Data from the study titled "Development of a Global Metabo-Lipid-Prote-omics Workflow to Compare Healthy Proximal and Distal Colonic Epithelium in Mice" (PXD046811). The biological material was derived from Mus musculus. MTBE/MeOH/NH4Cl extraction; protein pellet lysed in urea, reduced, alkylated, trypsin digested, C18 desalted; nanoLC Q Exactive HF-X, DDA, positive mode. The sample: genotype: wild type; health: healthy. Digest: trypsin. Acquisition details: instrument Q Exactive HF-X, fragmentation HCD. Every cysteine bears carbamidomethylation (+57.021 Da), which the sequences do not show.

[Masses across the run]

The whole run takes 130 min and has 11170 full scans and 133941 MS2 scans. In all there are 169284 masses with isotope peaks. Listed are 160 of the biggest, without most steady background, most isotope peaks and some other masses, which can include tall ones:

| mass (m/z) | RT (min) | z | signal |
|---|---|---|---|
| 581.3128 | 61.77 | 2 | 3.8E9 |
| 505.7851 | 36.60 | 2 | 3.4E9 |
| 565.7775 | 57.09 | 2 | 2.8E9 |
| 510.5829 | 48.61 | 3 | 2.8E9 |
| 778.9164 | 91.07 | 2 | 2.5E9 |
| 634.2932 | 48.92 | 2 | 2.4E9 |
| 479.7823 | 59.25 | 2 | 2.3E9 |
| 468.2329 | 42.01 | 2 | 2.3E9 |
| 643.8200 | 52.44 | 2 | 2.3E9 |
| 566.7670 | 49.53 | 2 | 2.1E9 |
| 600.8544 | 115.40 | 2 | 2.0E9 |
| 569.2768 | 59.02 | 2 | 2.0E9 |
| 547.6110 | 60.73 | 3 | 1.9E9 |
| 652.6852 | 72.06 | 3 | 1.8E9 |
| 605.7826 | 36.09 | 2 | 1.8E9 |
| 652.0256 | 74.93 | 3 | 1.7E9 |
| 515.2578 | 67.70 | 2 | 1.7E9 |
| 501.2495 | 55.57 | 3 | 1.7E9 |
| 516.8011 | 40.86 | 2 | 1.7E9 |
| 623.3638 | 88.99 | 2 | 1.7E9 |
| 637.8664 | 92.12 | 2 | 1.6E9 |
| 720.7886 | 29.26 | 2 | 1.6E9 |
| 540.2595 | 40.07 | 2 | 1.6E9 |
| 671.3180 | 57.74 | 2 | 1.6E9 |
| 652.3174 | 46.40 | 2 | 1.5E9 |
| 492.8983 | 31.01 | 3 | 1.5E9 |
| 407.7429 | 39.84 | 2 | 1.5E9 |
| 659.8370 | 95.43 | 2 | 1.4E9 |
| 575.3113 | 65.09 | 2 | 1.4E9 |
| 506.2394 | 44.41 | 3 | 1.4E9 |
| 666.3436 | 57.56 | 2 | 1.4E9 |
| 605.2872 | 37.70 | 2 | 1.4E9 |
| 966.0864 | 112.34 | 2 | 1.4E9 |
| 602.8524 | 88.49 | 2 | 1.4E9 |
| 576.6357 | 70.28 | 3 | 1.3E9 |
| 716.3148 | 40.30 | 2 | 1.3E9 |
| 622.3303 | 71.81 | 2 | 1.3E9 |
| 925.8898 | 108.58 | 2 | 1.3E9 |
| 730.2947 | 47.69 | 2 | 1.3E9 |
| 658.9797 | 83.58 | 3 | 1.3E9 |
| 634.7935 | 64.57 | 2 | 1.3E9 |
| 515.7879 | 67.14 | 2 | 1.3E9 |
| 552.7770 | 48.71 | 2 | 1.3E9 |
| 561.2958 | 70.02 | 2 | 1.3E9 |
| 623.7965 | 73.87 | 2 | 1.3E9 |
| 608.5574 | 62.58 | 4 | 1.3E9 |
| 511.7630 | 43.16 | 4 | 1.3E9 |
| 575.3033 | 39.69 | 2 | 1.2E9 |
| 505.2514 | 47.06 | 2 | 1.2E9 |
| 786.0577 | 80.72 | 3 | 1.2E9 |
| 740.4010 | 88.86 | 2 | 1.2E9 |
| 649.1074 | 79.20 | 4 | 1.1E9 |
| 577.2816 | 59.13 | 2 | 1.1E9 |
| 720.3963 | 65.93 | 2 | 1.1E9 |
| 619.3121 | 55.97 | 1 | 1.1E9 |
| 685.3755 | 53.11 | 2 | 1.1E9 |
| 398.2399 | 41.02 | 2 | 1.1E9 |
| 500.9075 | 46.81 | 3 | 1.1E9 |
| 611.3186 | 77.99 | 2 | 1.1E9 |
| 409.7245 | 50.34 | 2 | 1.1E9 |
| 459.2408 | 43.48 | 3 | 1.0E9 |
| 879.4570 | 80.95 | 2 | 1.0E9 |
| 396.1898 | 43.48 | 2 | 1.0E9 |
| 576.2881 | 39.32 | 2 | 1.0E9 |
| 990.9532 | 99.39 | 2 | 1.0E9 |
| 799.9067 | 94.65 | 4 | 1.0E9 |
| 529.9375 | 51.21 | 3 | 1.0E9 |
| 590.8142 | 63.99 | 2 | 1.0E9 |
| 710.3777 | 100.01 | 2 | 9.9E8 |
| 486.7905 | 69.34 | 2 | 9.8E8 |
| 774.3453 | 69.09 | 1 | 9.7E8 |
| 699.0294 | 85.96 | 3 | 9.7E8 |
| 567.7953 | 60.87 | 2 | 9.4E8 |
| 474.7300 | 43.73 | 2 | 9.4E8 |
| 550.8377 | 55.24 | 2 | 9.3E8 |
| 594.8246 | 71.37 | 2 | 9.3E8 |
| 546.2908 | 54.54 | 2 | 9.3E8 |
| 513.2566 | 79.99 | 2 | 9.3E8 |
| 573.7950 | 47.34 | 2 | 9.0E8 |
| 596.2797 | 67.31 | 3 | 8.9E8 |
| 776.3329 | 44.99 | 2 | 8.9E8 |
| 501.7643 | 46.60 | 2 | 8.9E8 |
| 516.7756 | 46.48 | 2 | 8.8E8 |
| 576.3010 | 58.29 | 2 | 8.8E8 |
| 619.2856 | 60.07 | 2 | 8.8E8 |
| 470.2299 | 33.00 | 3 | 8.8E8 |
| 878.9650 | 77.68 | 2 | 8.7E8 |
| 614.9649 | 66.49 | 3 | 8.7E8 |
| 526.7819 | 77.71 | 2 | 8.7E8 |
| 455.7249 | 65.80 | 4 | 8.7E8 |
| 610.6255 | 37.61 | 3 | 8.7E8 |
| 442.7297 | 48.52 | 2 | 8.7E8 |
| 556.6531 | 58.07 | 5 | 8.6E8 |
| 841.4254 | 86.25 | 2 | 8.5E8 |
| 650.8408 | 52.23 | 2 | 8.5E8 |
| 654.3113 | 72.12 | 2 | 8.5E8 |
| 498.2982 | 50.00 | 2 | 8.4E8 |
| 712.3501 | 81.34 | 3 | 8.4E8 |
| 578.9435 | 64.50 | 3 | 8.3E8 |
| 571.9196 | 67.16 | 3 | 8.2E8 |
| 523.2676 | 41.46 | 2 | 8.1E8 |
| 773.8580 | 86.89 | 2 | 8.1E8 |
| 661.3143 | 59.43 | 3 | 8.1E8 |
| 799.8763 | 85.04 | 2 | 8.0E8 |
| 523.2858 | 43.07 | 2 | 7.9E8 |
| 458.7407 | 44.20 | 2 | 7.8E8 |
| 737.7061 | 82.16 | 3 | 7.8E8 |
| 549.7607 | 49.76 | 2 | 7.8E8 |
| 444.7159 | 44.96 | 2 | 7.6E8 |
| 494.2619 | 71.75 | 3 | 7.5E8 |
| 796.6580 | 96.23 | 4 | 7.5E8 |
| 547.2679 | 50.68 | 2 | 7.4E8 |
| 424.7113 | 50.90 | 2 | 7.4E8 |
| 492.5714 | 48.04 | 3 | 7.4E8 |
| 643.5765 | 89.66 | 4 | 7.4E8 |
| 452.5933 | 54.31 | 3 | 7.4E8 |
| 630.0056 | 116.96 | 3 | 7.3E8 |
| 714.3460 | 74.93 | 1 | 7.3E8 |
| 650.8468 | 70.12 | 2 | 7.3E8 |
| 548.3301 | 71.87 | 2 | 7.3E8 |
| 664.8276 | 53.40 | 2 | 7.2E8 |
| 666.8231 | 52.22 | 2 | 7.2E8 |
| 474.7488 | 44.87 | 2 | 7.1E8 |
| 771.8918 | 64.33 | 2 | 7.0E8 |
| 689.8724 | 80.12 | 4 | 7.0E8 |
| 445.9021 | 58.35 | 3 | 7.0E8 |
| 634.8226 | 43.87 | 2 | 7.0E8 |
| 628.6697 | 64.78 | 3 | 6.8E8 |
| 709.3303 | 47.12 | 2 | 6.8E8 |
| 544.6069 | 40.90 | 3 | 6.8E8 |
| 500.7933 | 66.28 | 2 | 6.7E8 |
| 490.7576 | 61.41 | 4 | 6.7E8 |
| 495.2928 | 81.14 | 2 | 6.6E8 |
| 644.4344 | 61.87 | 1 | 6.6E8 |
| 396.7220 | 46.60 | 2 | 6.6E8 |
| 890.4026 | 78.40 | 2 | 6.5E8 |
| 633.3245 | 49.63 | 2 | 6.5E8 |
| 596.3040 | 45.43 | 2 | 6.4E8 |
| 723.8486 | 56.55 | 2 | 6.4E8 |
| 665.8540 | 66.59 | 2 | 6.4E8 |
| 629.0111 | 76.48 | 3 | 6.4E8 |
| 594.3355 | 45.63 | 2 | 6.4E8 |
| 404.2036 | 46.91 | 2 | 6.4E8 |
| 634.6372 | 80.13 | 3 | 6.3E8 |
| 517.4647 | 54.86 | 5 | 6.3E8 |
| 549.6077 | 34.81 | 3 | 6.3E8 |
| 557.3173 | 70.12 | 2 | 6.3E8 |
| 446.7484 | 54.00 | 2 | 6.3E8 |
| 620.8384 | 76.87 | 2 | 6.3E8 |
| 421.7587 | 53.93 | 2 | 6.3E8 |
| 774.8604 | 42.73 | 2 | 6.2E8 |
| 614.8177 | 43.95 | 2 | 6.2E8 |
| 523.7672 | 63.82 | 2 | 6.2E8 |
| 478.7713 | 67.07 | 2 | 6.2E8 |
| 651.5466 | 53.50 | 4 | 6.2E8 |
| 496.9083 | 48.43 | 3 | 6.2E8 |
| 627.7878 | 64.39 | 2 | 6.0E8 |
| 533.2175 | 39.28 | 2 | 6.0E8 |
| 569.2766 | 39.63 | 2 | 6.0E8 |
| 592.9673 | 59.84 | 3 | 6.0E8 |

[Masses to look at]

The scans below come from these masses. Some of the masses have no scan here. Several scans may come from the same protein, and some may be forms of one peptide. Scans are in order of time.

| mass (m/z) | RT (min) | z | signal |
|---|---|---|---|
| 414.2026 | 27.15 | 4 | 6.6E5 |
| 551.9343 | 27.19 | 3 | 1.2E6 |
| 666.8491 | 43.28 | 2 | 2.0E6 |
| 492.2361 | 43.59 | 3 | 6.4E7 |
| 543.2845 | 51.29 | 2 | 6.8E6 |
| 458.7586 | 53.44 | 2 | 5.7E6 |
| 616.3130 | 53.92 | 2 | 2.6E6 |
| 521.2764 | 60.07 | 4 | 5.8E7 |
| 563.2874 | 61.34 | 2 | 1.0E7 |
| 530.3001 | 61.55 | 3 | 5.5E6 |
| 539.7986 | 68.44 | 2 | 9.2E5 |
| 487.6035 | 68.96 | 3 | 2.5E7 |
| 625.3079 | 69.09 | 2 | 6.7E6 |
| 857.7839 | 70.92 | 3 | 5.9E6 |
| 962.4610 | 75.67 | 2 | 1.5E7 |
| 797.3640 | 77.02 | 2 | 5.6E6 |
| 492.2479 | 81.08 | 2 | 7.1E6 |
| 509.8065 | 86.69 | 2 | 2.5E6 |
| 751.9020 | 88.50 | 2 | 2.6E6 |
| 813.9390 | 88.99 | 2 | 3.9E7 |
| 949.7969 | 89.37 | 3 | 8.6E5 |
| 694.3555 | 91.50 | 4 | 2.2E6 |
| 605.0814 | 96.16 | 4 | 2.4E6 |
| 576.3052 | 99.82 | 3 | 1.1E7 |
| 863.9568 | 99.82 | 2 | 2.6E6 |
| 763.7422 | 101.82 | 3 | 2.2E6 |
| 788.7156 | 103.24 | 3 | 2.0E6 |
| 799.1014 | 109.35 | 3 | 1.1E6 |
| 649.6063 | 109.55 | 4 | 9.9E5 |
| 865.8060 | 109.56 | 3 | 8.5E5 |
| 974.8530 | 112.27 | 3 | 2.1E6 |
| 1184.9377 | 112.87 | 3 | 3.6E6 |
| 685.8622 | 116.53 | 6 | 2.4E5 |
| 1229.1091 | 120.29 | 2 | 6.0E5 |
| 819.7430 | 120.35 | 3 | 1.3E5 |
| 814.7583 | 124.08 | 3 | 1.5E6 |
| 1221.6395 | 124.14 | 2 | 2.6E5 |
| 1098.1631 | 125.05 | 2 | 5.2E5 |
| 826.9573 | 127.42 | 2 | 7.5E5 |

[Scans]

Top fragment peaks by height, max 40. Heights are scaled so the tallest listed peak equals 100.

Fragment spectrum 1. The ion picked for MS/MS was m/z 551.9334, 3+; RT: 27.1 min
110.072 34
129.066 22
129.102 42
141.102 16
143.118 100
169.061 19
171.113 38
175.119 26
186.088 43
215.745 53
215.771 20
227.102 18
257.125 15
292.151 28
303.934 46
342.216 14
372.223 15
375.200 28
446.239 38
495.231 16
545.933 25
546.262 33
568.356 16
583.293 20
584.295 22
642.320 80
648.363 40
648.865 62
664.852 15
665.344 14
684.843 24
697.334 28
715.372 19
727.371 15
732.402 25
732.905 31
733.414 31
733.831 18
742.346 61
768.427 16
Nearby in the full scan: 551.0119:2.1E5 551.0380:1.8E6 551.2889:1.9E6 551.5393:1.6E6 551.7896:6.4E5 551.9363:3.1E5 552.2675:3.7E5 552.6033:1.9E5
Suggested sequence: GLDSNKNEVNHAAER
Confidence: 90%
Source protein: Leucine-rich repeat-containing protein 1 (Lrrc1, Q80VQ1)
Assignments: 143.118 a2, 742.346 y13++, 171.113 b2, 446.239 y4, 110.072 immonium H, 546.262 prec-NH3+++, 292.151 y5++, 375.200 y3, 697.334 y6, 175.119 y1, 545.933 prec-H2O+++, 684.843 y12++, 584.295 y10++, 583.293 y5, 733.831 y13-NH3++

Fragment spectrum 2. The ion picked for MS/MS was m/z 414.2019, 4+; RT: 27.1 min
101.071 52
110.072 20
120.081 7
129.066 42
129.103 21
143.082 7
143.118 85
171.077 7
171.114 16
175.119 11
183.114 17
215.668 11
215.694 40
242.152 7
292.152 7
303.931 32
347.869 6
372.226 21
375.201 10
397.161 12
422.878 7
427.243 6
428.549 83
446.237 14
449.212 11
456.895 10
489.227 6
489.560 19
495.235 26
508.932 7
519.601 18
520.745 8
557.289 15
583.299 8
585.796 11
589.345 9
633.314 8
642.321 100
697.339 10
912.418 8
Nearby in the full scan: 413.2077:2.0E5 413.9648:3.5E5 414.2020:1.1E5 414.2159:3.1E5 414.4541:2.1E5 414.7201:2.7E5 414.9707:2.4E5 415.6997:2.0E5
Same neutral mass as scan 1, at another charge and at about the same time. Recurring here: that scan's b2, y1, y3, y4, y5, y5++ and y6.
Suggested sequence: GLDSNKNEVNHAAER
Confidence: 90%
Source protein: Leucine-rich repeat-containing protein 1 (Lrrc1, Q80VQ1)
Assignments: 143.118 a2, 495.235 y13+++, 110.072 immonium H, 171.114 b2, 446.237 y4, 175.119 y1, 375.201 y3, 456.895 y12+++, 697.339 y6, 583.299 y5, 292.152 y5++

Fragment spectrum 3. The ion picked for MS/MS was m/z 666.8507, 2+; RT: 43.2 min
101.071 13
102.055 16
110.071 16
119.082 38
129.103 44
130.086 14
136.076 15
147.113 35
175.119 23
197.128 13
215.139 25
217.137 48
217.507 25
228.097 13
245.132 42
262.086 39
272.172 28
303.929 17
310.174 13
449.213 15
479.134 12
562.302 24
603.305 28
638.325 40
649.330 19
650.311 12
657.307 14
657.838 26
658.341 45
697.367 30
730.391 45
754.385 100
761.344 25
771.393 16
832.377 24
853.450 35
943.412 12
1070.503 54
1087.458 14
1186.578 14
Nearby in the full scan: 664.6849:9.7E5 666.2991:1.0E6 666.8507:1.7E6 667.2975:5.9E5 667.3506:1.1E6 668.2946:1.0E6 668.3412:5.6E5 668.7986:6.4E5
Suggested sequence: RYELPAPSSGQK
Confidence: 90%
Source protein: Pre-mRNA-splicing factor SPF27 (Bcas2, Q9D287)
Assignments: 754.385 y8-NH3, 730.391 b6, 658.341 prec-NH3++, 129.103 y1-H2O, 147.113 y1, 603.305 y6, 657.838 prec-H2O++, 562.302 b4, 102.055 immonium E, 771.393 y8, 136.076 immonium Y, 449.213 b3, 130.086 y1-NH3, 1186.578 b11, 101.071 immonium Q

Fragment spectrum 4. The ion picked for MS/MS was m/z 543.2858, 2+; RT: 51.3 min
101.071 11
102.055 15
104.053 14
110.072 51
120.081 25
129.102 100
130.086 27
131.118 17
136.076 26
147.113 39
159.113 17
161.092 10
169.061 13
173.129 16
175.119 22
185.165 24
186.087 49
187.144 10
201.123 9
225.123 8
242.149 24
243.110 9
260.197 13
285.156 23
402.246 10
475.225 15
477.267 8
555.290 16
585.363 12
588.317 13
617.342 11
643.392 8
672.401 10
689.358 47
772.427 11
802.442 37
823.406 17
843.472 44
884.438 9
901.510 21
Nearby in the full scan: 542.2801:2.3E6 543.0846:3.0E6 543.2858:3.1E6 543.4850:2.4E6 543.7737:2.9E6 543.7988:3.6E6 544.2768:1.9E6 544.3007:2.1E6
Suggested sequence: no peptide assigned

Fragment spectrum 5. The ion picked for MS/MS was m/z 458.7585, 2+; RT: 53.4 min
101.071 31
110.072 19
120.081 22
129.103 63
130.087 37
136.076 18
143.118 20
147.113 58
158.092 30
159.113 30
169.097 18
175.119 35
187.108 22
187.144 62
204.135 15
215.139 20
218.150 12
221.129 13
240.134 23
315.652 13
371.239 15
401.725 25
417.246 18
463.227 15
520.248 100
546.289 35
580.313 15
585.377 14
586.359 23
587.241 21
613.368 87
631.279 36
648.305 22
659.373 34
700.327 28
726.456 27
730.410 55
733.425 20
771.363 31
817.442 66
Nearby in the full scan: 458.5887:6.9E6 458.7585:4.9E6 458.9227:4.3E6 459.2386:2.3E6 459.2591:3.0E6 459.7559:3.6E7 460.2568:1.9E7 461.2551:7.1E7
Suggested sequence: VSALEIER
Confidence: 99%
Source protein: Malonate--CoA ligase ACSF3, mitochondrial (Acsf3, Q3URE1)
Assignments: 817.442 y7, 730.410 y6, 546.289 y4, 175.119 y1, 659.373 y5, 159.113 a2, 158.092 y1-NH3, 240.134 b3-H2O, 187.108 b2, 417.246 y3, 169.097 b2-H2O
Probably mixed in: TIRLELQGSNSR, 3+, precursor 458.59. Ions: 215.139 b2, 371.239 b3, 463.227 y4, 520.248 y5, 613.368 b5, 648.305 y6, 726.456 b6

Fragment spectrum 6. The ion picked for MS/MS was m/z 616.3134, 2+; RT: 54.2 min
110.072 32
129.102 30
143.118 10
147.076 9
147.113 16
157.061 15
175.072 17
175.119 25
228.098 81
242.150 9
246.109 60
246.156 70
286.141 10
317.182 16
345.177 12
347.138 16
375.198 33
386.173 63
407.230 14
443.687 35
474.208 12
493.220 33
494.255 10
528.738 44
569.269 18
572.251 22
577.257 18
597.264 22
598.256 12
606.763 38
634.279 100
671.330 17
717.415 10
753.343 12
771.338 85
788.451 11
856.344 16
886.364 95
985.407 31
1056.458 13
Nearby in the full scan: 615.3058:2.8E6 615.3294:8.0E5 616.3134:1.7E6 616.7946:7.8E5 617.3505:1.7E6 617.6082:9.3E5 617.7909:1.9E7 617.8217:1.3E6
Suggested sequence: unknown

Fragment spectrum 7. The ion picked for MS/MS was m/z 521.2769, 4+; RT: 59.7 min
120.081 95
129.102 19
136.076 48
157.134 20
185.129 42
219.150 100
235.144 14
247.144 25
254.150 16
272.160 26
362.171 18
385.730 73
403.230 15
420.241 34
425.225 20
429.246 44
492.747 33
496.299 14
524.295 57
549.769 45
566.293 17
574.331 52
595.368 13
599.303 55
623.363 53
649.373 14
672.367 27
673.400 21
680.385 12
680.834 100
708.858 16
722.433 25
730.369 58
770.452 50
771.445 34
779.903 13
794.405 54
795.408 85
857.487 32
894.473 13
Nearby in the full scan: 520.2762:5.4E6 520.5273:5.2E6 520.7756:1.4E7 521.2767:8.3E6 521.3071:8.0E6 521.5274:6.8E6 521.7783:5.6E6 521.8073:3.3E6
Suggested sequence: RNPGVVVYVNPRPCAMPR
Confidence: 90%
Source protein: Large ribosomal subunit protein mL43 (Mrpl43, Q5RL20)
Assignments: 680.834 y11++, 730.369 y12++, 524.295 b5, 599.303 y10++, 623.363 b6, 136.076 immonium Y, 549.769 y9++, 492.747 y8++, 722.433 b7, 425.225 b4, 254.150 int PGV, 496.299 a5, 779.903 y13++, 595.368 a6
Probably mixed in: LASPVTLNAR, 2+, precursor 521.31. Ions: 185.129 b2, 272.160 b3, 574.331 y5, 673.400 y6, 770.452 y7, 857.487 y8

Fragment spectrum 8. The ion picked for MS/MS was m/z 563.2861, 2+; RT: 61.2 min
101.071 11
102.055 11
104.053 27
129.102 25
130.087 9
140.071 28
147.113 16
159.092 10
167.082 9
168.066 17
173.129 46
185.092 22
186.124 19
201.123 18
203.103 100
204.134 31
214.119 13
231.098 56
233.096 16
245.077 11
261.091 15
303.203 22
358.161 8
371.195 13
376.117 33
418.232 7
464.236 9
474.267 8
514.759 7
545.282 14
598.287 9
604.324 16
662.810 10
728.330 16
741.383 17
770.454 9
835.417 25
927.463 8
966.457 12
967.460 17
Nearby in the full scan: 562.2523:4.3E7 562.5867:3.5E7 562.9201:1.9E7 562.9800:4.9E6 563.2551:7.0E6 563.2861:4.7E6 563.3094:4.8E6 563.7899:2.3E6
Suggested sequence: LGGRSGGYSSGK
Confidence: 85%
Source protein: Protein disulfide-isomerase A6 (Pdia6, Q922R8)
Assignments: 204.134 y2, 129.102 y1-H2O, 835.417 b9, 186.124 y2-H2O, 147.113 y1, 598.287 y6, 130.087 y1-NH3

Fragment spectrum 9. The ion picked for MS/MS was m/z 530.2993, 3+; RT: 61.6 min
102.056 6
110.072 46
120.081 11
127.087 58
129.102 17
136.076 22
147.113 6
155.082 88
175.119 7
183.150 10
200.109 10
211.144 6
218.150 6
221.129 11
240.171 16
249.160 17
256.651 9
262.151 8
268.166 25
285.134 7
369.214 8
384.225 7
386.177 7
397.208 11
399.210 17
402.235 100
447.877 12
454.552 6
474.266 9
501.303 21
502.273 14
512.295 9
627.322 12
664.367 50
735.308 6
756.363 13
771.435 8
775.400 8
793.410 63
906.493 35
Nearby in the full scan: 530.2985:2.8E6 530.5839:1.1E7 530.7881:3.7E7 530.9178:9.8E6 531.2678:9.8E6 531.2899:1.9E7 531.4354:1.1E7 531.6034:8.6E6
Suggested sequence: YIIHKYPSLGLER
Confidence: 90%
Source protein: Heterochromatin protein 1-binding protein 3 (Hp1bp3, Q3TEA8)
Assignments: 110.072 immonium H, 136.076 immonium Y, 249.160 a2, 474.266 y4, 771.435 y7, 175.119 y1, 102.056 immonium E
Probably mixed in: GPLEYVPSAK, 2+, precursor 530.79. Ions: 147.113 y1, 155.082 b2, 218.150 y2, 268.166 b3, 397.208 b4, 402.235 y4, 501.303 y5, 664.367 y6, 793.410 y7, 906.493 y8

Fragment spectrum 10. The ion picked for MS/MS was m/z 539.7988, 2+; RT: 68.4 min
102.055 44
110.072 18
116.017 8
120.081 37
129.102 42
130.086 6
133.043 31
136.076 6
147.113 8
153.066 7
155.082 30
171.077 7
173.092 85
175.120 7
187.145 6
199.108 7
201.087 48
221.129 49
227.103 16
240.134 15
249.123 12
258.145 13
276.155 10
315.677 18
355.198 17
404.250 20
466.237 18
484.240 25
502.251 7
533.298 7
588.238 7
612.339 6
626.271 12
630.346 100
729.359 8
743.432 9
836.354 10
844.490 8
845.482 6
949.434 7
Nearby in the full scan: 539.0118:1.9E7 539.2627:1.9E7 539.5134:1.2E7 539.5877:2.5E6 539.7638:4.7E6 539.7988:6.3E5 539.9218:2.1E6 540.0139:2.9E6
Suggested sequence: no confident match

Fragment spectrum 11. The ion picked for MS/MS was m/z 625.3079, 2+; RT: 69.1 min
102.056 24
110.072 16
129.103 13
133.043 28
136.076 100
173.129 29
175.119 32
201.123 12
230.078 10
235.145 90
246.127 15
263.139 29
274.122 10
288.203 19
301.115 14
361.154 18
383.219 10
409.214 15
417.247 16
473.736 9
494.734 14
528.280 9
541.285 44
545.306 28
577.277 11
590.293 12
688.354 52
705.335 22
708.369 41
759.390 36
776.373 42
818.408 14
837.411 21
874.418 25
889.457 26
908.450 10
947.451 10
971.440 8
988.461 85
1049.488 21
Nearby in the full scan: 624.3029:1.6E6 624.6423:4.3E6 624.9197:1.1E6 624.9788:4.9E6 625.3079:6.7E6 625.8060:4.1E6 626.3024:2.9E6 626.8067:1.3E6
Suggested sequence: SLCLAQEICR
Confidence: 99%
Source protein: Malonate--CoA ligase ACSF3, mitochondrial (Acsf3, Q3URE1)
Assignments: 776.373 y6, 175.119 y1, 173.129 a2, 133.043 immonium C(cam), 889.457 y7, 102.056 immonium E, 705.335 y5, 1049.488 y8, 361.154 b3, 201.123 b2, 577.277 y4
Probably mixed in: QLVHELDEAEYQEIR, 3+, precursor 624.64. Ions: 288.203 y2, 417.247 y3, 545.306 y4, 708.369 y5, 837.411 y6, 908.450 y7

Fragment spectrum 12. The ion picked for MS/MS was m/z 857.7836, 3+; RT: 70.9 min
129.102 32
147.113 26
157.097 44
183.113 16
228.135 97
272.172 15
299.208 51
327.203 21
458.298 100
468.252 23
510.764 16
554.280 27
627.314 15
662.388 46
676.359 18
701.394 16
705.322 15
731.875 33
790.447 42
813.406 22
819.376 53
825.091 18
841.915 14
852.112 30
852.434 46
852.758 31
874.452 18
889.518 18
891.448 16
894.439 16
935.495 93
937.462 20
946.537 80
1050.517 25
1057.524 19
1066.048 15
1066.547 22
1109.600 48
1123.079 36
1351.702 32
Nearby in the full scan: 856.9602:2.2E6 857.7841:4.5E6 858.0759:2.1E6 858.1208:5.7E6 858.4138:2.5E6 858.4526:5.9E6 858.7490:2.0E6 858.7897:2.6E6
Suggested sequence: VGAVNADKHQSLGGQYGVQGFPTIK
Confidence: 99%
Source protein: Protein disulfide-isomerase A6 (Pdia6, Q922R8)
Assignments: 458.298 y4, 228.135 b3, 946.537 y9, 299.208 a4, 1109.600 y10, 662.388 y6, 157.097 b2, 790.447 y7, 1123.079 y21++, 731.875 b15++, 129.102 a2, 1351.702 y13, 852.112 prec-NH3+++, 554.280 b11++, 147.113 y1, 813.406 b16++, 1066.547 y20++ 13C, 327.203 b4, 1057.524 b21++, 889.518 y8, 874.452 b9-H2O, 676.359 y13++, 891.448 b18++, 510.764 b10++, 1066.048 y20++, 627.314 b7, 841.915 b17++

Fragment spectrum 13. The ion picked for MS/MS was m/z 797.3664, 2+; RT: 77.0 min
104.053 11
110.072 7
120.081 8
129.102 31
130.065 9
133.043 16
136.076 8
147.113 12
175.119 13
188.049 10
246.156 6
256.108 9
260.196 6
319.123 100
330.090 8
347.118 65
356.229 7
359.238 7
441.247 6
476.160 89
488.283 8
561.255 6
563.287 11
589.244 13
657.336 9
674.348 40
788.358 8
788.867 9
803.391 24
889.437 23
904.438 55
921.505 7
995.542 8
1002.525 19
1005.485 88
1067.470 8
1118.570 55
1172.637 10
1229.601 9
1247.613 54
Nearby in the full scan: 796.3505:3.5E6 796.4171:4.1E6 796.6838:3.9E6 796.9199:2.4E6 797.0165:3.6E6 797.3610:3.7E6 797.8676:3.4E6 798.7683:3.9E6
Suggested sequence: CWELTTEGEEIAR
Confidence: 99%
Source protein: Phenylalanine--tRNA ligase alpha subunit (Farsa, Q8C0C7)
Assignments: 319.123 a2, 476.160 b3, 1005.485 y9, 347.118 b2, 904.438 y8, 1118.570 y10, 1247.613 y11, 674.348 y6, 803.391 y7, 133.043 a1, 589.244 b4, 175.119 y1, 1229.601 y11-H2O, 788.358 prec-H2O++, 488.283 y4, 359.238 y3, 246.156 y2

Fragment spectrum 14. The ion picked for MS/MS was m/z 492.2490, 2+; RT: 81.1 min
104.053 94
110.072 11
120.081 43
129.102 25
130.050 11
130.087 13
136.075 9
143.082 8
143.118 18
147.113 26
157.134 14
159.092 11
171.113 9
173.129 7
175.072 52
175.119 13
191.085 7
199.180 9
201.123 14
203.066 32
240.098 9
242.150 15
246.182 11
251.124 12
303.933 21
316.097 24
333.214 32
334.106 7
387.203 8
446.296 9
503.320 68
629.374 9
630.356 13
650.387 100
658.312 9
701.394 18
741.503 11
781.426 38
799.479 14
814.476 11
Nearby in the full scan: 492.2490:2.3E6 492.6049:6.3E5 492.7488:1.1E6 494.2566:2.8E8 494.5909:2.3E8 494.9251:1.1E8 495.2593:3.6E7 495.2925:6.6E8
Suggested sequence: DSMFGISVK
Confidence: 99%
Source protein: Integrin alpha-6 (Itga6, Q61739)
Assignments: 650.387 y6, 104.053 immonium M, 503.320 y5, 175.072 a2, 120.081 immonium F, 781.426 y7, 333.214 y3, 203.066 b2, 147.113 y1, 129.102 y1-H2O, 316.097 b3-H2O, 143.118 int GI-CO, 201.123 int IS, 130.087 y1-NH3, 246.182 y2, 171.113 int GI, 446.296 y4, 173.129 int IS-CO, 334.106 b3

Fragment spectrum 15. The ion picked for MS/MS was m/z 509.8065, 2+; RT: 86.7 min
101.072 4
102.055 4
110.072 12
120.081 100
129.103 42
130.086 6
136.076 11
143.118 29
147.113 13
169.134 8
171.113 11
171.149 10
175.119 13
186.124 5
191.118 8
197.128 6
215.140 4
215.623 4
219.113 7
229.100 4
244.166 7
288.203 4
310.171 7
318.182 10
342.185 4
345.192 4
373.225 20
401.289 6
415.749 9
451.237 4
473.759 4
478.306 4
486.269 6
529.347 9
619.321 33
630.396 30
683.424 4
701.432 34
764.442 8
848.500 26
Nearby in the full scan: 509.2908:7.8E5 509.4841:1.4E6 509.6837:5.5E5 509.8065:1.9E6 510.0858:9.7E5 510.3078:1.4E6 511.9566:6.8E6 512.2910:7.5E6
Suggested sequence: GLFATQLIR
Confidence: 99%
Source protein: Protein-lysine N-trimethyltransferase SMYD5 (Smyd5, Q3TYX3)
Assignments: 120.081 immonium F, 701.432 y6, 630.396 y5, 143.118 a2, 848.500 y7, 175.119 y1, 171.113 b2, 318.182 b3, 415.749 y7-H2O++, 529.347 y4, 191.118 int FA-CO, 219.113 int FA, 401.289 y3, 288.203 y2, 683.424 y6-H2O, 101.072 immonium Q

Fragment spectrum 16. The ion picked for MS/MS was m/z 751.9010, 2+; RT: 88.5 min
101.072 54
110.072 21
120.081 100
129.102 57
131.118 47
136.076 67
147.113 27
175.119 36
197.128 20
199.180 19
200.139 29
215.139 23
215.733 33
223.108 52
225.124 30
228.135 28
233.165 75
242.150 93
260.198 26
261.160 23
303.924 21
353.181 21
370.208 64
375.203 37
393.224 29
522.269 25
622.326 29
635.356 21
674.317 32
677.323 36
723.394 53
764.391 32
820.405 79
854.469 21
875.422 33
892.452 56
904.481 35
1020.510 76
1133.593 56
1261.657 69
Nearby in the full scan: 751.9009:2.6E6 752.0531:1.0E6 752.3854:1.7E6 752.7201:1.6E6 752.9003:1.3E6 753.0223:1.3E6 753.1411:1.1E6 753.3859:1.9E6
Suggested sequence: LQQLQQELEAFR
Confidence: 99%
Source protein: Tyrosine-protein phosphatase non-receptor type 23 (Ptpn23, Q6PB44)
Assignments: 120.081 immonium F, 242.150 b2, 1020.510 y8, 1261.657 y10, 370.208 b3, 1133.593 y9, 892.452 y7, 101.072 immonium Q, 175.119 y1, 875.422 y7-NH3, 764.391 y6, 225.124 b2-NH3, 622.326 y10-H2O++, 393.224 y3, 522.269 y4, 635.356 y5, 353.181 b3-NH3

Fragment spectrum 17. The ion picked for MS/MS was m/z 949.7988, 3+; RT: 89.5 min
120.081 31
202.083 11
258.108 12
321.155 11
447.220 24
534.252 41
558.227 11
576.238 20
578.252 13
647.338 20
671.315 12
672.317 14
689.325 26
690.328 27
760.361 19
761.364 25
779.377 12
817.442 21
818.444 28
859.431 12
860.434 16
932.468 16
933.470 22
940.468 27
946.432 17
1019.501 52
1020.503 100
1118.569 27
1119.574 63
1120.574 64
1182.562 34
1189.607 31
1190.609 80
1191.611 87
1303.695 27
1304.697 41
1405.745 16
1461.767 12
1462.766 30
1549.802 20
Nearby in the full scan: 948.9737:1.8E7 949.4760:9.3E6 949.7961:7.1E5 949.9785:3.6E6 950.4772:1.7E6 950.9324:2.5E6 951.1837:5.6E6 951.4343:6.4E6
Suggested sequence: LLQEPELELEAAVEHPSAPSEPSCSK
Confidence: 60%
Source protein: Solute carrier family 4 (anion exchanger), member 1, adaptor protein (Slc4a1ap, E9PX68), if the peptide is right
Assignments: 1182.562 y22++, 578.252 y5
Probably mixed in: GGSFSGTLAVSDGLLSGNEK, 2+, precursor 948.47. Ions: 202.083 b3, 447.220 y4, 534.252 y5, 647.338 y6, 817.442 y8, 932.468 y9, 1019.501 y10, 1118.569 y11, 1189.607 y12

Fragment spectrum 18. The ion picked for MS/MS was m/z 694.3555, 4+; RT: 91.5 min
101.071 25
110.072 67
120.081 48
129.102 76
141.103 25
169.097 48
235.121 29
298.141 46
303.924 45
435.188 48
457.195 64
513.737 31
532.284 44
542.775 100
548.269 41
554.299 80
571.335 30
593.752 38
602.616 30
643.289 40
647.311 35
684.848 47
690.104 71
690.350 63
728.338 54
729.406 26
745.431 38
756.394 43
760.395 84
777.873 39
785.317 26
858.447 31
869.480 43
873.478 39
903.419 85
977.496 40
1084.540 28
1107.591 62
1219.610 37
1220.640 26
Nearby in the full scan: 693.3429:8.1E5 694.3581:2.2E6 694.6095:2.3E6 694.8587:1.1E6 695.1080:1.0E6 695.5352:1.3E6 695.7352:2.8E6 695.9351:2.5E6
Suggested sequence: KTCEEHQLCVVAVLPHILDTGAAGR
Confidence: 99%
Source protein: Protein disulfide-isomerase A6 (Pdia6, Q922R8)
Assignments: 760.395 y8, 554.299 y11++, 690.104 prec-NH3++++, 110.072 immonium H, 457.195 b7++, 690.350 prec-NH3++++ 13C, 1107.591 y11, 728.338 b12++, 532.284 y6, 643.289 b10++, 777.873 b13++, 873.478 y9, 593.752 b9++, 745.431 y15++, 647.311 y7, 513.737 b8++, 235.121 int PH, 785.317 b6, 101.071 immonium Q

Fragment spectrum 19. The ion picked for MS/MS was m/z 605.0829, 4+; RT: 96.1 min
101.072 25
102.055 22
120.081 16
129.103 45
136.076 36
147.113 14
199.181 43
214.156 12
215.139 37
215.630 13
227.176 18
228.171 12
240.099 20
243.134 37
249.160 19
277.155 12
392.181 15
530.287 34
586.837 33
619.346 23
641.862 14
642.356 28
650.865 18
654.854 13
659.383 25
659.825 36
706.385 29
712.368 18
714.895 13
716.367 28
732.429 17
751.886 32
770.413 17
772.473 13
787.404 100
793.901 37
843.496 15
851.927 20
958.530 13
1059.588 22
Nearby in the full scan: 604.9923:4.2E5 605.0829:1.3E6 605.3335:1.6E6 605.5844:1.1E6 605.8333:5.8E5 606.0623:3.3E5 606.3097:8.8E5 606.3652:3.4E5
Suggested sequence: VKLYDIEQQQITDALENIRK
Confidence: 99%
Source protein: Lambda-crystallin homolog (Cryl1, Q99KP3)
Assignments: 129.103 y1-H2O, 136.076 immonium Y, 530.287 y9++, 586.837 y10++, 706.385 y12-NH3++, 642.356 y5-NH3, 101.072 immonium Q, 659.383 y5, 619.346 b5, 102.055 immonium E, 1059.588 y9, 650.865 y11++, 770.413 y13-NH3++, 732.429 b6, 392.181 int LYD, 843.496 y7, 641.862 y11-H2O++, 147.113 y1, 958.530 y8, 772.473 y6, 714.895 y12++, 228.171 b2

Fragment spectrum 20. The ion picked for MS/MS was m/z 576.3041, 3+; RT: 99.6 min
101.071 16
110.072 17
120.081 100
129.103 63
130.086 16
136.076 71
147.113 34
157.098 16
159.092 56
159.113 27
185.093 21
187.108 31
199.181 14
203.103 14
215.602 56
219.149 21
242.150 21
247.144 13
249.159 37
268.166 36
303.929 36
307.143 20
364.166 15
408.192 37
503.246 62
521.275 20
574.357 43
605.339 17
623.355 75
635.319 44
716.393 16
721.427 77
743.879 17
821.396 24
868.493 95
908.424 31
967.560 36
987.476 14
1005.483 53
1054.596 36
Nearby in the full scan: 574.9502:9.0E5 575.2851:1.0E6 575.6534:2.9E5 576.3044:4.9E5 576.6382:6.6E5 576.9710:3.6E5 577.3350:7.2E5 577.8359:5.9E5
Suggested sequence: KLFSFVPSWNLTCK
Confidence: 99%
Source protein: Apoptosis-associated speck-like protein containing a CARD (Pycard, Q9EPB4)
Assignments: 120.081 immonium F, 623.355 b5, 129.103 y1-H2O, 503.246 y8++, 159.092 immonium W, 1005.483 y8, 635.319 y5, 408.192 y3, 147.113 y1, 908.424 y7, 821.396 y6, 219.149 int FV-CO, 185.093 int PS, 521.275 y4, 307.143 y2, 605.339 b5-H2O, 130.086 y1-NH3, 157.098 int PS-CO, 987.476 y8-H2O, 247.144 int FV

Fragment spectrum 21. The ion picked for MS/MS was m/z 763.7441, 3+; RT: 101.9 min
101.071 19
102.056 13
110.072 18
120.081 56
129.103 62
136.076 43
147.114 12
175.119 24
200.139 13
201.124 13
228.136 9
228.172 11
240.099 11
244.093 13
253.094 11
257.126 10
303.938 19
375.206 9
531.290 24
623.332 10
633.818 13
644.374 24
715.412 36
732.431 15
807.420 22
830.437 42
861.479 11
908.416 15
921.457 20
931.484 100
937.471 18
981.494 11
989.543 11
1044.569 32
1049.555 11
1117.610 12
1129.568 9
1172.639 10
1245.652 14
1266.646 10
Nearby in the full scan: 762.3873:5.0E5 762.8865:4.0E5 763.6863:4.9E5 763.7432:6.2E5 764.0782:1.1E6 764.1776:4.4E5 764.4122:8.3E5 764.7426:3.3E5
Against scan 19, this peptide measures about 128.09 Da lighter. Shared peaks include that scan's b2 and b6. Shifted by that mass: that scan's y5 to 531.290 (y4 here), y6 to 644.374 (y5 here), y7 to 715.412 (y6 here), y8 to 830.437 (y7 here), y9 to 931.484 (y8 here).
Suggested sequence: VKLYDIEQQQITDALENIR
Confidence: 99%
Source protein: Lambda-crystallin homolog (Cryl1, Q99KP3)
Assignments: 931.484 y8, 136.076 immonium Y, 830.437 y7, 715.412 y6, 1044.569 y9, 175.119 y1, 531.290 y4, 644.374 y5, 101.071 immonium Q, 732.431 b6, 1245.652 b10, 244.093 int EN, 200.139 int NI-CO, 102.056 immonium E, 1049.555 b18-NH3++, 861.479 b7, 989.543 b8, 228.172 b2, 623.332 b10++, 257.126 int QQ, 1172.639 y10, 228.136 int NI

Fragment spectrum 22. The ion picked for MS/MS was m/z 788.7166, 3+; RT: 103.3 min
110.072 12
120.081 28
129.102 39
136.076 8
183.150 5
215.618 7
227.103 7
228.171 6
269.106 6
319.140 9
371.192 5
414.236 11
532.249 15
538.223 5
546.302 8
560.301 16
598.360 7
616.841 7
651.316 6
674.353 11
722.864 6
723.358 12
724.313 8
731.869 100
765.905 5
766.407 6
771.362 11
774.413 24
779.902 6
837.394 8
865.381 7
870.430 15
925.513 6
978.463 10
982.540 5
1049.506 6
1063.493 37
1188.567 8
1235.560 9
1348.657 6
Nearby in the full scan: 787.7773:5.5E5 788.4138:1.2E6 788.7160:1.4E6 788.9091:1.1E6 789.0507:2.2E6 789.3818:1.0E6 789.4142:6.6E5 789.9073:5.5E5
Suggested sequence: MHAINGFVFGNLPELSMCAQK
Confidence: 90%
Source protein: Hephaestin (Heph, Q9Z0Z4)
Assignments: 129.102 y1-H2O, 1063.493 y9, 120.081 immonium F, 532.249 y9++, 870.430 b8, 110.072 immonium H, 771.362 b7, 319.140 y5++, 1188.567 b11, 724.313 y6, 837.394 y7, 269.106 b2

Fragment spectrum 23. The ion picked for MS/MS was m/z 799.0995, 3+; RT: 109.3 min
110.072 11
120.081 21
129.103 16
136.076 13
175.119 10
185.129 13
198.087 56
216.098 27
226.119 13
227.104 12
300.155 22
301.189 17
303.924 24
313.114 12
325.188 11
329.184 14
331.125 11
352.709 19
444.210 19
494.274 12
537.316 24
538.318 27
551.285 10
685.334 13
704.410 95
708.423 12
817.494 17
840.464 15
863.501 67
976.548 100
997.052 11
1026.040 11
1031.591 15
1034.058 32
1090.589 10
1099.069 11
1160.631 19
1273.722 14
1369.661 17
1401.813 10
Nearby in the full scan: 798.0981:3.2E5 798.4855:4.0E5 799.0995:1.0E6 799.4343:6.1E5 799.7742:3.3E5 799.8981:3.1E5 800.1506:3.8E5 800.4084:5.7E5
Suggested sequence: GSALDPEPQVKLEDVLPLAFTR
Confidence: 99%
Source protein: Heterochromatin protein 1-binding protein 3 (Hp1bp3, Q3TEA8)
Assignments: 976.548 y17++, 704.410 y6, 863.501 y15++, 198.087 b3-H2O, 1034.058 y18++, 216.098 b3, 300.155 int ALD, 120.081 immonium F, 352.709 y6++, 444.210 b5, 1160.631 y10, 817.494 y7, 301.189 a4, 1031.591 y9, 1273.722 y11, 329.184 b4, 226.119 int PQ, 185.129 int AL, 494.274 y4, 227.104 int PE, 325.188 int PQV, 175.119 y1, 1401.813 y12, 551.285 int PEPQV

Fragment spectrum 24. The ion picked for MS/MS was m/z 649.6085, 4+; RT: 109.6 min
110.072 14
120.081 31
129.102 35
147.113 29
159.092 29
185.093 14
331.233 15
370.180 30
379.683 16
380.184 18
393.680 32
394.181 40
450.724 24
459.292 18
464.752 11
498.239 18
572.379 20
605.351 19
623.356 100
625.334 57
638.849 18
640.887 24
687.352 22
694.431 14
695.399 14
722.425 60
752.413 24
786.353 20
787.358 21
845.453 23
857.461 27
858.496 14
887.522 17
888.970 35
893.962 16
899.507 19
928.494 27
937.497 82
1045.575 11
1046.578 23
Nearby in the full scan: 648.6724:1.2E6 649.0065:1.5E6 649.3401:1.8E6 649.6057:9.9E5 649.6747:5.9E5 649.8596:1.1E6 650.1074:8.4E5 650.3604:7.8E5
Compared with scan 20, the neutral mass is about 868.51 Da heavier. Recurring here: that scan's b5 and y1. Moved by the same mass, divided by the ion's charge: scan 20's y8++ to 937.497 (y16++ here).
Suggested sequence: KLFSFVPSWNLTCKDSLLQALK
Confidence: 99%
Source protein: Apoptosis-associated speck-like protein containing a CARD (Pycard, Q9EPB4)
Assignments: 623.356 b5, 937.497 y16++, 722.425 b6, 625.334 y16+++, 129.102 y1-H2O, 888.970 y15++, 120.081 immonium F, 147.113 y1, 159.092 immonium W, 928.494 y16-H2O++, 752.413 y13++, 845.453 y14++, 572.379 y5, 605.351 b5-H2O, 459.292 y4, 638.849 y11++, 887.522 y8, 331.233 y3, 694.431 a6, 695.399 y12++, 185.093 int PS

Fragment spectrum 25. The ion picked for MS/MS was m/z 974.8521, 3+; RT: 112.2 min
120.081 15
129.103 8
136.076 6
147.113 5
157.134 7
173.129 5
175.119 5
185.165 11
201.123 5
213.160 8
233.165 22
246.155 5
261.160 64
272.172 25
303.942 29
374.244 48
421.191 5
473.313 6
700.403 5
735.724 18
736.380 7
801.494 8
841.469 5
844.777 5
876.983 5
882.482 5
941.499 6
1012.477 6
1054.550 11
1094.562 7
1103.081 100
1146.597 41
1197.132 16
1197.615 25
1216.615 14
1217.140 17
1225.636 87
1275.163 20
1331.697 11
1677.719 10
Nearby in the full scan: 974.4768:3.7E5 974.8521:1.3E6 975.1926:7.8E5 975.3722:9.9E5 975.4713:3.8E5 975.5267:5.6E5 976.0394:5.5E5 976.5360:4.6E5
Suggested sequence: LFLVGTSPPEEAAREPQLADLLSLEAR
Confidence: 90%
Source protein: Acetylgalactosaminyl-O-glycosyl-glycoprotein beta-1,3-N-acetylglucosaminyltransferase (B3gnt6, Q3USF0)
Assignments: 1103.081 y20++, 1225.636 y23++, 261.160 b2, 374.244 b3, 1146.597 y21++, 233.165 a2, 1275.163 y24++, 1197.132 y22++, 120.081 immonium F, 1216.615 y23-H2O++, 1054.550 y19++, 1331.697 y25++, 185.165 int LV-CO, 213.160 int LV, 801.494 y7, 1094.562 y20-NH3++, 473.313 b4, 941.499 y17++, 246.155 y2, 175.119 y1, 876.983 y16++, 173.129 int LS-CO, 201.123 int LS, 700.403 b7-H2O, 841.469 y15++

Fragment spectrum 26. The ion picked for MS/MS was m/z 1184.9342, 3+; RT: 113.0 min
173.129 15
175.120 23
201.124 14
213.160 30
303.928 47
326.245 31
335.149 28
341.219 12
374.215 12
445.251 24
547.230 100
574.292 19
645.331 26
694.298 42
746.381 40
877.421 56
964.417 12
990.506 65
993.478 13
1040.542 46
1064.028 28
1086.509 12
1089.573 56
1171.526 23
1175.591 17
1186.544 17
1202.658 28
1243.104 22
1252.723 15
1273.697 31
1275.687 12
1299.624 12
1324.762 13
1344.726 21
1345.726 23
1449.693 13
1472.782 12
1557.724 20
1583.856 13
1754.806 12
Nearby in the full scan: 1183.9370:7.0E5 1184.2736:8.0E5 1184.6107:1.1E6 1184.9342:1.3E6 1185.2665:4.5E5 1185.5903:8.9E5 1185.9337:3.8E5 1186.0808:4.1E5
Suggested sequence: VLLLSEDGQILAEADGLSTNHWLIGTDQCVER
Confidence: 90%
Source protein: N-acetyl-D-glucosamine kinase (Nagk, Q9QZ08)
Assignments: 326.245 b3, 213.160 b2, 175.120 y1, 1243.104 y22++, 1557.724 y28++, 1186.544 y21++, 1252.723 b12, 993.478 y17++, 1449.693 y26++, 1299.624 y23++, 964.417 y8, 1086.509 y19++

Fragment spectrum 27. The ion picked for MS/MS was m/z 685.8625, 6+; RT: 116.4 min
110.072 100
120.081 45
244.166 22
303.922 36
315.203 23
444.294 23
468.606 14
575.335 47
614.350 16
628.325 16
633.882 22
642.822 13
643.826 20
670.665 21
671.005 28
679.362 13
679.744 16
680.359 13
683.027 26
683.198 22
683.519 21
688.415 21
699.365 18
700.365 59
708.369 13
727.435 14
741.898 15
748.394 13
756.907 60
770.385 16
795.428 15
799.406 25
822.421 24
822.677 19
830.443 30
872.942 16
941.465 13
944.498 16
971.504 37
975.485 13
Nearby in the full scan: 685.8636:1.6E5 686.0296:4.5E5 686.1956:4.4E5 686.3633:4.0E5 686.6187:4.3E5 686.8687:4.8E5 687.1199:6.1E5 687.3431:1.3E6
Suggested sequence: VFRNETLDATHLAEFHQIEGVIADHGLTLGHLMGVLR
Confidence: 90%
Source protein: Phenylalanine--tRNA ligase alpha subunit (Farsa, Q8C0C7)
Assignments: 110.072 immonium H, 575.335 y5, 120.081 immonium F, 671.005 b17+++ 13C, 683.027 prec-NH3^6, 799.406 b14++, 444.294 y4, 633.882 y12++, 683.198 prec-NH3^6 13C, 688.415 y6, 670.665 b17+++, 699.365 b12++, 872.942 b15++, 770.385 b20+++, 628.325 b5-H2O, 795.428 y15++, 468.606 y13+++, 642.822 b11++, 941.465 b16++, 975.485 b8, 708.369 b18+++
Probably mixed in: KAFEEAEKNAPAIIFIDELDAIAPK, 4+, precursor 686.62. Ions: 244.166 y2, 315.203 y3, 614.350 y6, 727.435 y7, 971.504 y9

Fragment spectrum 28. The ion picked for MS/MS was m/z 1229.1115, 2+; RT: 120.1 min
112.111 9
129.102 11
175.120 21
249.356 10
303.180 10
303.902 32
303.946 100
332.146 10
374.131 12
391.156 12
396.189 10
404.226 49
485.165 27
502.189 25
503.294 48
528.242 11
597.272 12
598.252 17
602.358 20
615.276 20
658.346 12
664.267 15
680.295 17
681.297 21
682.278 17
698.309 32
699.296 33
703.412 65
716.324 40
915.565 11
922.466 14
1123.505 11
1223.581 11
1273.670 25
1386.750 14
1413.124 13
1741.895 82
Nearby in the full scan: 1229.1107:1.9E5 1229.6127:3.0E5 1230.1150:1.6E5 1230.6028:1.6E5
Suggested sequence: SDGNQLTPEEIENDLVTVVTQR
Confidence: 99%
Source protein: CD109 antigen (Cd109, Q8R422)
Assignments: 1741.895 y15, 703.412 y6, 404.226 y3, 503.294 y4, 716.324 b7, 699.296 b7-NH3, 698.309 b7-H2O, 485.165 b5-NH3, 1273.670 y11, 502.189 b5, 175.120 y1, 602.358 y5, 615.276 b6, 598.252 b6-NH3, 1386.750 y12, 597.272 b6-H2O, 374.131 b4, 915.565 y8, 303.180 y2

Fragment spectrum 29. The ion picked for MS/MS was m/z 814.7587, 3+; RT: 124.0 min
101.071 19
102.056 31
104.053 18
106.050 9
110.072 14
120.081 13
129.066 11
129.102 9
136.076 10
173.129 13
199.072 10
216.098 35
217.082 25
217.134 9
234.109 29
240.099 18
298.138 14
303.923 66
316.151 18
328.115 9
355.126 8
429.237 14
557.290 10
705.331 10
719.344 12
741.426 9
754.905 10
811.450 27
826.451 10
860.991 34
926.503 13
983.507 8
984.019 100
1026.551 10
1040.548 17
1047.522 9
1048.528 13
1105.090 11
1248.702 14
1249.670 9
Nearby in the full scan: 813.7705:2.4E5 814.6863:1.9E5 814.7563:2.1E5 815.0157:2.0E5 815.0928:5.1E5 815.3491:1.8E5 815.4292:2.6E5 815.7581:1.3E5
Suggested sequence: DSLLQALKEIHPYLVMDLEQS
Confidence: 99%
Source protein: Apoptosis-associated speck-like protein containing a CARD (Pycard, Q9EPB4)
Assignments: 984.019 b17++, 216.098 y2-H2O, 860.991 b15++, 102.056 immonium E, 234.109 y2, 811.450 b14++, 217.082 y2-NH3, 101.071 immonium Q, 104.053 immonium M, 316.151 b3, 1040.548 b18++, 429.237 b4, 1248.702 b11, 298.138 b3-H2O, 110.072 immonium H, 926.503 b16++, 719.344 int PYLVMD, 1105.090 b19++, 754.905 b13++, 136.076 immonium Y, 557.290 b5, 106.050 y1, 741.426 b7

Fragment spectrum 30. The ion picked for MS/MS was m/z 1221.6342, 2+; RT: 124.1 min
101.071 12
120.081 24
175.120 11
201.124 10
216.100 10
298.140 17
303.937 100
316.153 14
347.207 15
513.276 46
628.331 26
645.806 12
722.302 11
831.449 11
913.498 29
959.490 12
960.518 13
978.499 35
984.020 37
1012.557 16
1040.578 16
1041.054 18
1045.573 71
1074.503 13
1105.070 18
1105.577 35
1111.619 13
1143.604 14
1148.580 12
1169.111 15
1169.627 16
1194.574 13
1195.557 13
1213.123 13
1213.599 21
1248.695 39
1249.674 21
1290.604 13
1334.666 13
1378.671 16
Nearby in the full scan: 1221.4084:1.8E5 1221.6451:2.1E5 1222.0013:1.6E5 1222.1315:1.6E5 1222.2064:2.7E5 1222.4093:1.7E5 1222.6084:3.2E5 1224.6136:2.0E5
The same neutral mass as scan 29, at another charge and at about the same time. Recurring here: scan 29's b3, b11, b17++ and b19++.
Suggested sequence: DSLLQALKEIHPYLVMDLEQS
Confidence: 90%
Source protein: Apoptosis-associated speck-like protein containing a CARD (Pycard, Q9EPB4)
Assignments: 1248.695 b11, 984.020 b17++, 1105.577 b19++ 13C, 628.331 b6, 1105.070 b19++, 298.140 b3-H2O, 1169.111 b20++, 316.153 b3, 1213.123 prec-NH3++, 1194.574 y10, 101.071 immonium Q, 722.302 y6, 216.100 y2-H2O

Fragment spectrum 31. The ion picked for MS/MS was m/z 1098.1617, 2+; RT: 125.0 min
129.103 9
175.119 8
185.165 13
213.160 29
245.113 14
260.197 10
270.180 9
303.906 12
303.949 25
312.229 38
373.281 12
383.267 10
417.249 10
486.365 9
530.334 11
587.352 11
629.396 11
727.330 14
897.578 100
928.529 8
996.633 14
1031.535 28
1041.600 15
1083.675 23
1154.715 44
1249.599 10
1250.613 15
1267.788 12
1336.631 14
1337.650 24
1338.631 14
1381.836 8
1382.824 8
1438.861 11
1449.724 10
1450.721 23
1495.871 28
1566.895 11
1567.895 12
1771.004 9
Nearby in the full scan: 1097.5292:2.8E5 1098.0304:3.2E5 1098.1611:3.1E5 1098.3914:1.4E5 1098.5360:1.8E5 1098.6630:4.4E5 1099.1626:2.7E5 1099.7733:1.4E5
Suggested sequence: IVVLGFAGGNIASVPSNLLLLK
Confidence: 99%
Source protein: Quinone oxidoreductase-like protein 2 (Cryzl2, Q3UNZ8)
Assignments: 897.578 y8, 1154.715 y11, 312.229 b3, 213.160 b2, 1495.871 y15, 1083.675 y10, 1041.600 b11, 996.633 y9, 185.165 a2, 1267.788 y12, 373.281 y3, 1567.895 y16 13C, 1438.861 y14, 629.396 b6, 1566.895 y16, 417.249 int VLGF, 260.197 y2, 486.365 y4, 129.103 y1-H2O, 1771.004 y18, 270.180 int VLG, 1381.836 y13, 928.529 b10

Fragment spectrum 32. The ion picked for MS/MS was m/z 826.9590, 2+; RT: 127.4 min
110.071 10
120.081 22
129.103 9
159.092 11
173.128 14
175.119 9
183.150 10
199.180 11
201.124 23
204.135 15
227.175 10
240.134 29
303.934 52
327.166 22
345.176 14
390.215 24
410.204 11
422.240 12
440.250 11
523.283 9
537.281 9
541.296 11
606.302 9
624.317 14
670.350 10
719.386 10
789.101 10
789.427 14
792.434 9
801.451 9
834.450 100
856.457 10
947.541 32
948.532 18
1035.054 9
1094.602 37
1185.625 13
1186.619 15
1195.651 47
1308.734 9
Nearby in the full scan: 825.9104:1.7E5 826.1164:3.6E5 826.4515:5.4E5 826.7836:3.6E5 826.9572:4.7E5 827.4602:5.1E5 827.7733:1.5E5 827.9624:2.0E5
Suggested sequence: GSLSLTFLPLSFWGK
Confidence: 99%
Source protein: CD109 antigen (Cd109, Q8R422)
Assignments: 834.450 y7, 1195.651 y10, 1094.602 y9, 947.541 y8, 240.134 b3-H2O, 390.215 y3, 201.124 int SL, 327.166 b4-H2O, 120.081 immonium F, 204.135 y2, 173.128 int SL-CO, 624.317 y5, 345.176 b4, 541.296 b6-H2O, 159.092 immonium W, 440.250 b5-H2O, 719.386 y6-H2O, 537.281 y4, 129.103 y1-H2O, 606.302 y5-H2O, 801.451 b8-H2O, 1308.734 y11

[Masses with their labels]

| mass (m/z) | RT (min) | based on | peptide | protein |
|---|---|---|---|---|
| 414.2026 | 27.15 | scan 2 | GLDSNKNEVNHAAER | Lrrc1 |
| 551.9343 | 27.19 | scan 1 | GLDSNKNEVNHAAER | Lrrc1 |
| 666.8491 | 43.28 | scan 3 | RYELPAPSSGQK | Bcas2 |
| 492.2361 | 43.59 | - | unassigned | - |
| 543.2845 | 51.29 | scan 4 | unassigned | - |
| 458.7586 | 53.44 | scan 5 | VSALEIER | Acsf3 |
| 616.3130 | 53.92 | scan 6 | unassigned | - |
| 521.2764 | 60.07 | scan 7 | RNPGVVVYVNPRPCAMPR | Mrpl43 |
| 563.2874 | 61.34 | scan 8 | LGGRSGGYSSGK | Pdia6 |
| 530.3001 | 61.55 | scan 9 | YIIHKYPSLGLER | Hp1bp3 |
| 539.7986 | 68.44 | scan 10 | unassigned | - |
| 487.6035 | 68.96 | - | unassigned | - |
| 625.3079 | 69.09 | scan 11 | SLCLAQEICR | Acsf3 |
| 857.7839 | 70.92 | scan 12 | VGAVNADKHQSLGGQYGVQGFPTIK | Pdia6 |
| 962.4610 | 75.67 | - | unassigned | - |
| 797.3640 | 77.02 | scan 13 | CWELTTEGEEIAR | Farsa |
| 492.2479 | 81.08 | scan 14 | DSMFGISVK | Itga6 |
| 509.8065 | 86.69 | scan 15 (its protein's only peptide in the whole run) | GLFATQLIR | Smyd5 (rests on one peptide) |
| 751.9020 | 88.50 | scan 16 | LQQLQQELEAFR | Ptpn23 |
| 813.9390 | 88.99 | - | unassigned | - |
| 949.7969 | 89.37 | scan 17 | LLQEPELELEAAVEHPSAPSEPSCSK (uncertain) | Slc4a1ap, if the peptide is right |
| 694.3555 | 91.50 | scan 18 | KTCEEHQLCVVAVLPHILDTGAAGR | Pdia6 |
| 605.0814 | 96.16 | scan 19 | VKLYDIEQQQITDALENIRK | Cryl1 |
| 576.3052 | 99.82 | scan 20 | KLFSFVPSWNLTCK | Pycard |
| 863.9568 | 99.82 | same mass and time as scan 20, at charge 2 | KLFSFVPSWNLTCK | Pycard |
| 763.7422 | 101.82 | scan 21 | VKLYDIEQQQITDALENIR | Cryl1 |
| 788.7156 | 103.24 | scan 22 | MHAINGFVFGNLPELSMCAQK | Heph |
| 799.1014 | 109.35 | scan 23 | GSALDPEPQVKLEDVLPLAFTR | Hp1bp3 |
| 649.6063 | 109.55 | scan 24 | KLFSFVPSWNLTCKDSLLQALK | Pycard |
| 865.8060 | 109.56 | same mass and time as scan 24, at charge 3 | KLFSFVPSWNLTCKDSLLQALK | Pycard |
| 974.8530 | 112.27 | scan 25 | LFLVGTSPPEEAAREPQLADLLSLEAR | B3gnt6 |
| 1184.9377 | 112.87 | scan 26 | VLLLSEDGQILAEADGLSTNHWLIGTDQCVER | Nagk |
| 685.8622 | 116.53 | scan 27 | VFRNETLDATHLAEFHQIEGVIADHGLTLGHLMGVLR | Farsa |
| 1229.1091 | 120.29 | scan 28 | SDGNQLTPEEIENDLVTVVTQR | Cd109 |
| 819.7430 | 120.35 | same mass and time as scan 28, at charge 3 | SDGNQLTPEEIENDLVTVVTQR | Cd109 |
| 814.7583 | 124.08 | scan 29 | DSLLQALKEIHPYLVMDLEQS | Pycard |
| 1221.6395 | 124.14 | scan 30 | DSLLQALKEIHPYLVMDLEQS | Pycard |
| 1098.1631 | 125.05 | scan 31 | IVVLGFAGGNIASVPSNLLLLK | Cryzl2 |
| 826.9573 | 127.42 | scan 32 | GSLSLTFLPLSFWGK | Cd109 |

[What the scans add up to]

- Scans 5 and 11: 2 peptides of Malonate--CoA ligase ACSF3, mitochondrial (Acsf3, Q3URE1). These scans cover residues 75-84 and 482-489 of its 583 residues.
- Scans 8, 12 and 18: 3 peptides of Protein disulfide-isomerase A6 (Pdia6, Q922R8). These scans cover residues 78-102, 139-150 and 289-313 of its 440 residues.
- Scans 9 and 23: 2 peptides of Heterochromatin protein 1-binding protein 3 (Hp1bp3, Q3TEA8). These scans cover residues 188-200 and 248-269 of its 554 residues.
- Scans 13 and 27: 2 peptides of Phenylalanine--tRNA ligase alpha subunit (Farsa, Q8C0C7). These scans cover residues 60-72 and 356-392 of its 508 residues.
- Scans 19 and 21: 2 peptides of Lambda-crystallin homolog (Cryl1, Q99KP3). These scans cover residues 32-51 of its 319 residues.
- Scans 20, 24, 29 and 30: 3 peptides of Apoptosis-associated speck-like protein containing a CARD (Pycard, Q9EPB4). These scans cover residues 159-193 of its 193 residues.
- Scans 28 and 32: 2 peptides of CD109 antigen (Cd109, Q8R422). These scans cover residues 261-275 and 380-401 of its 1442 residues.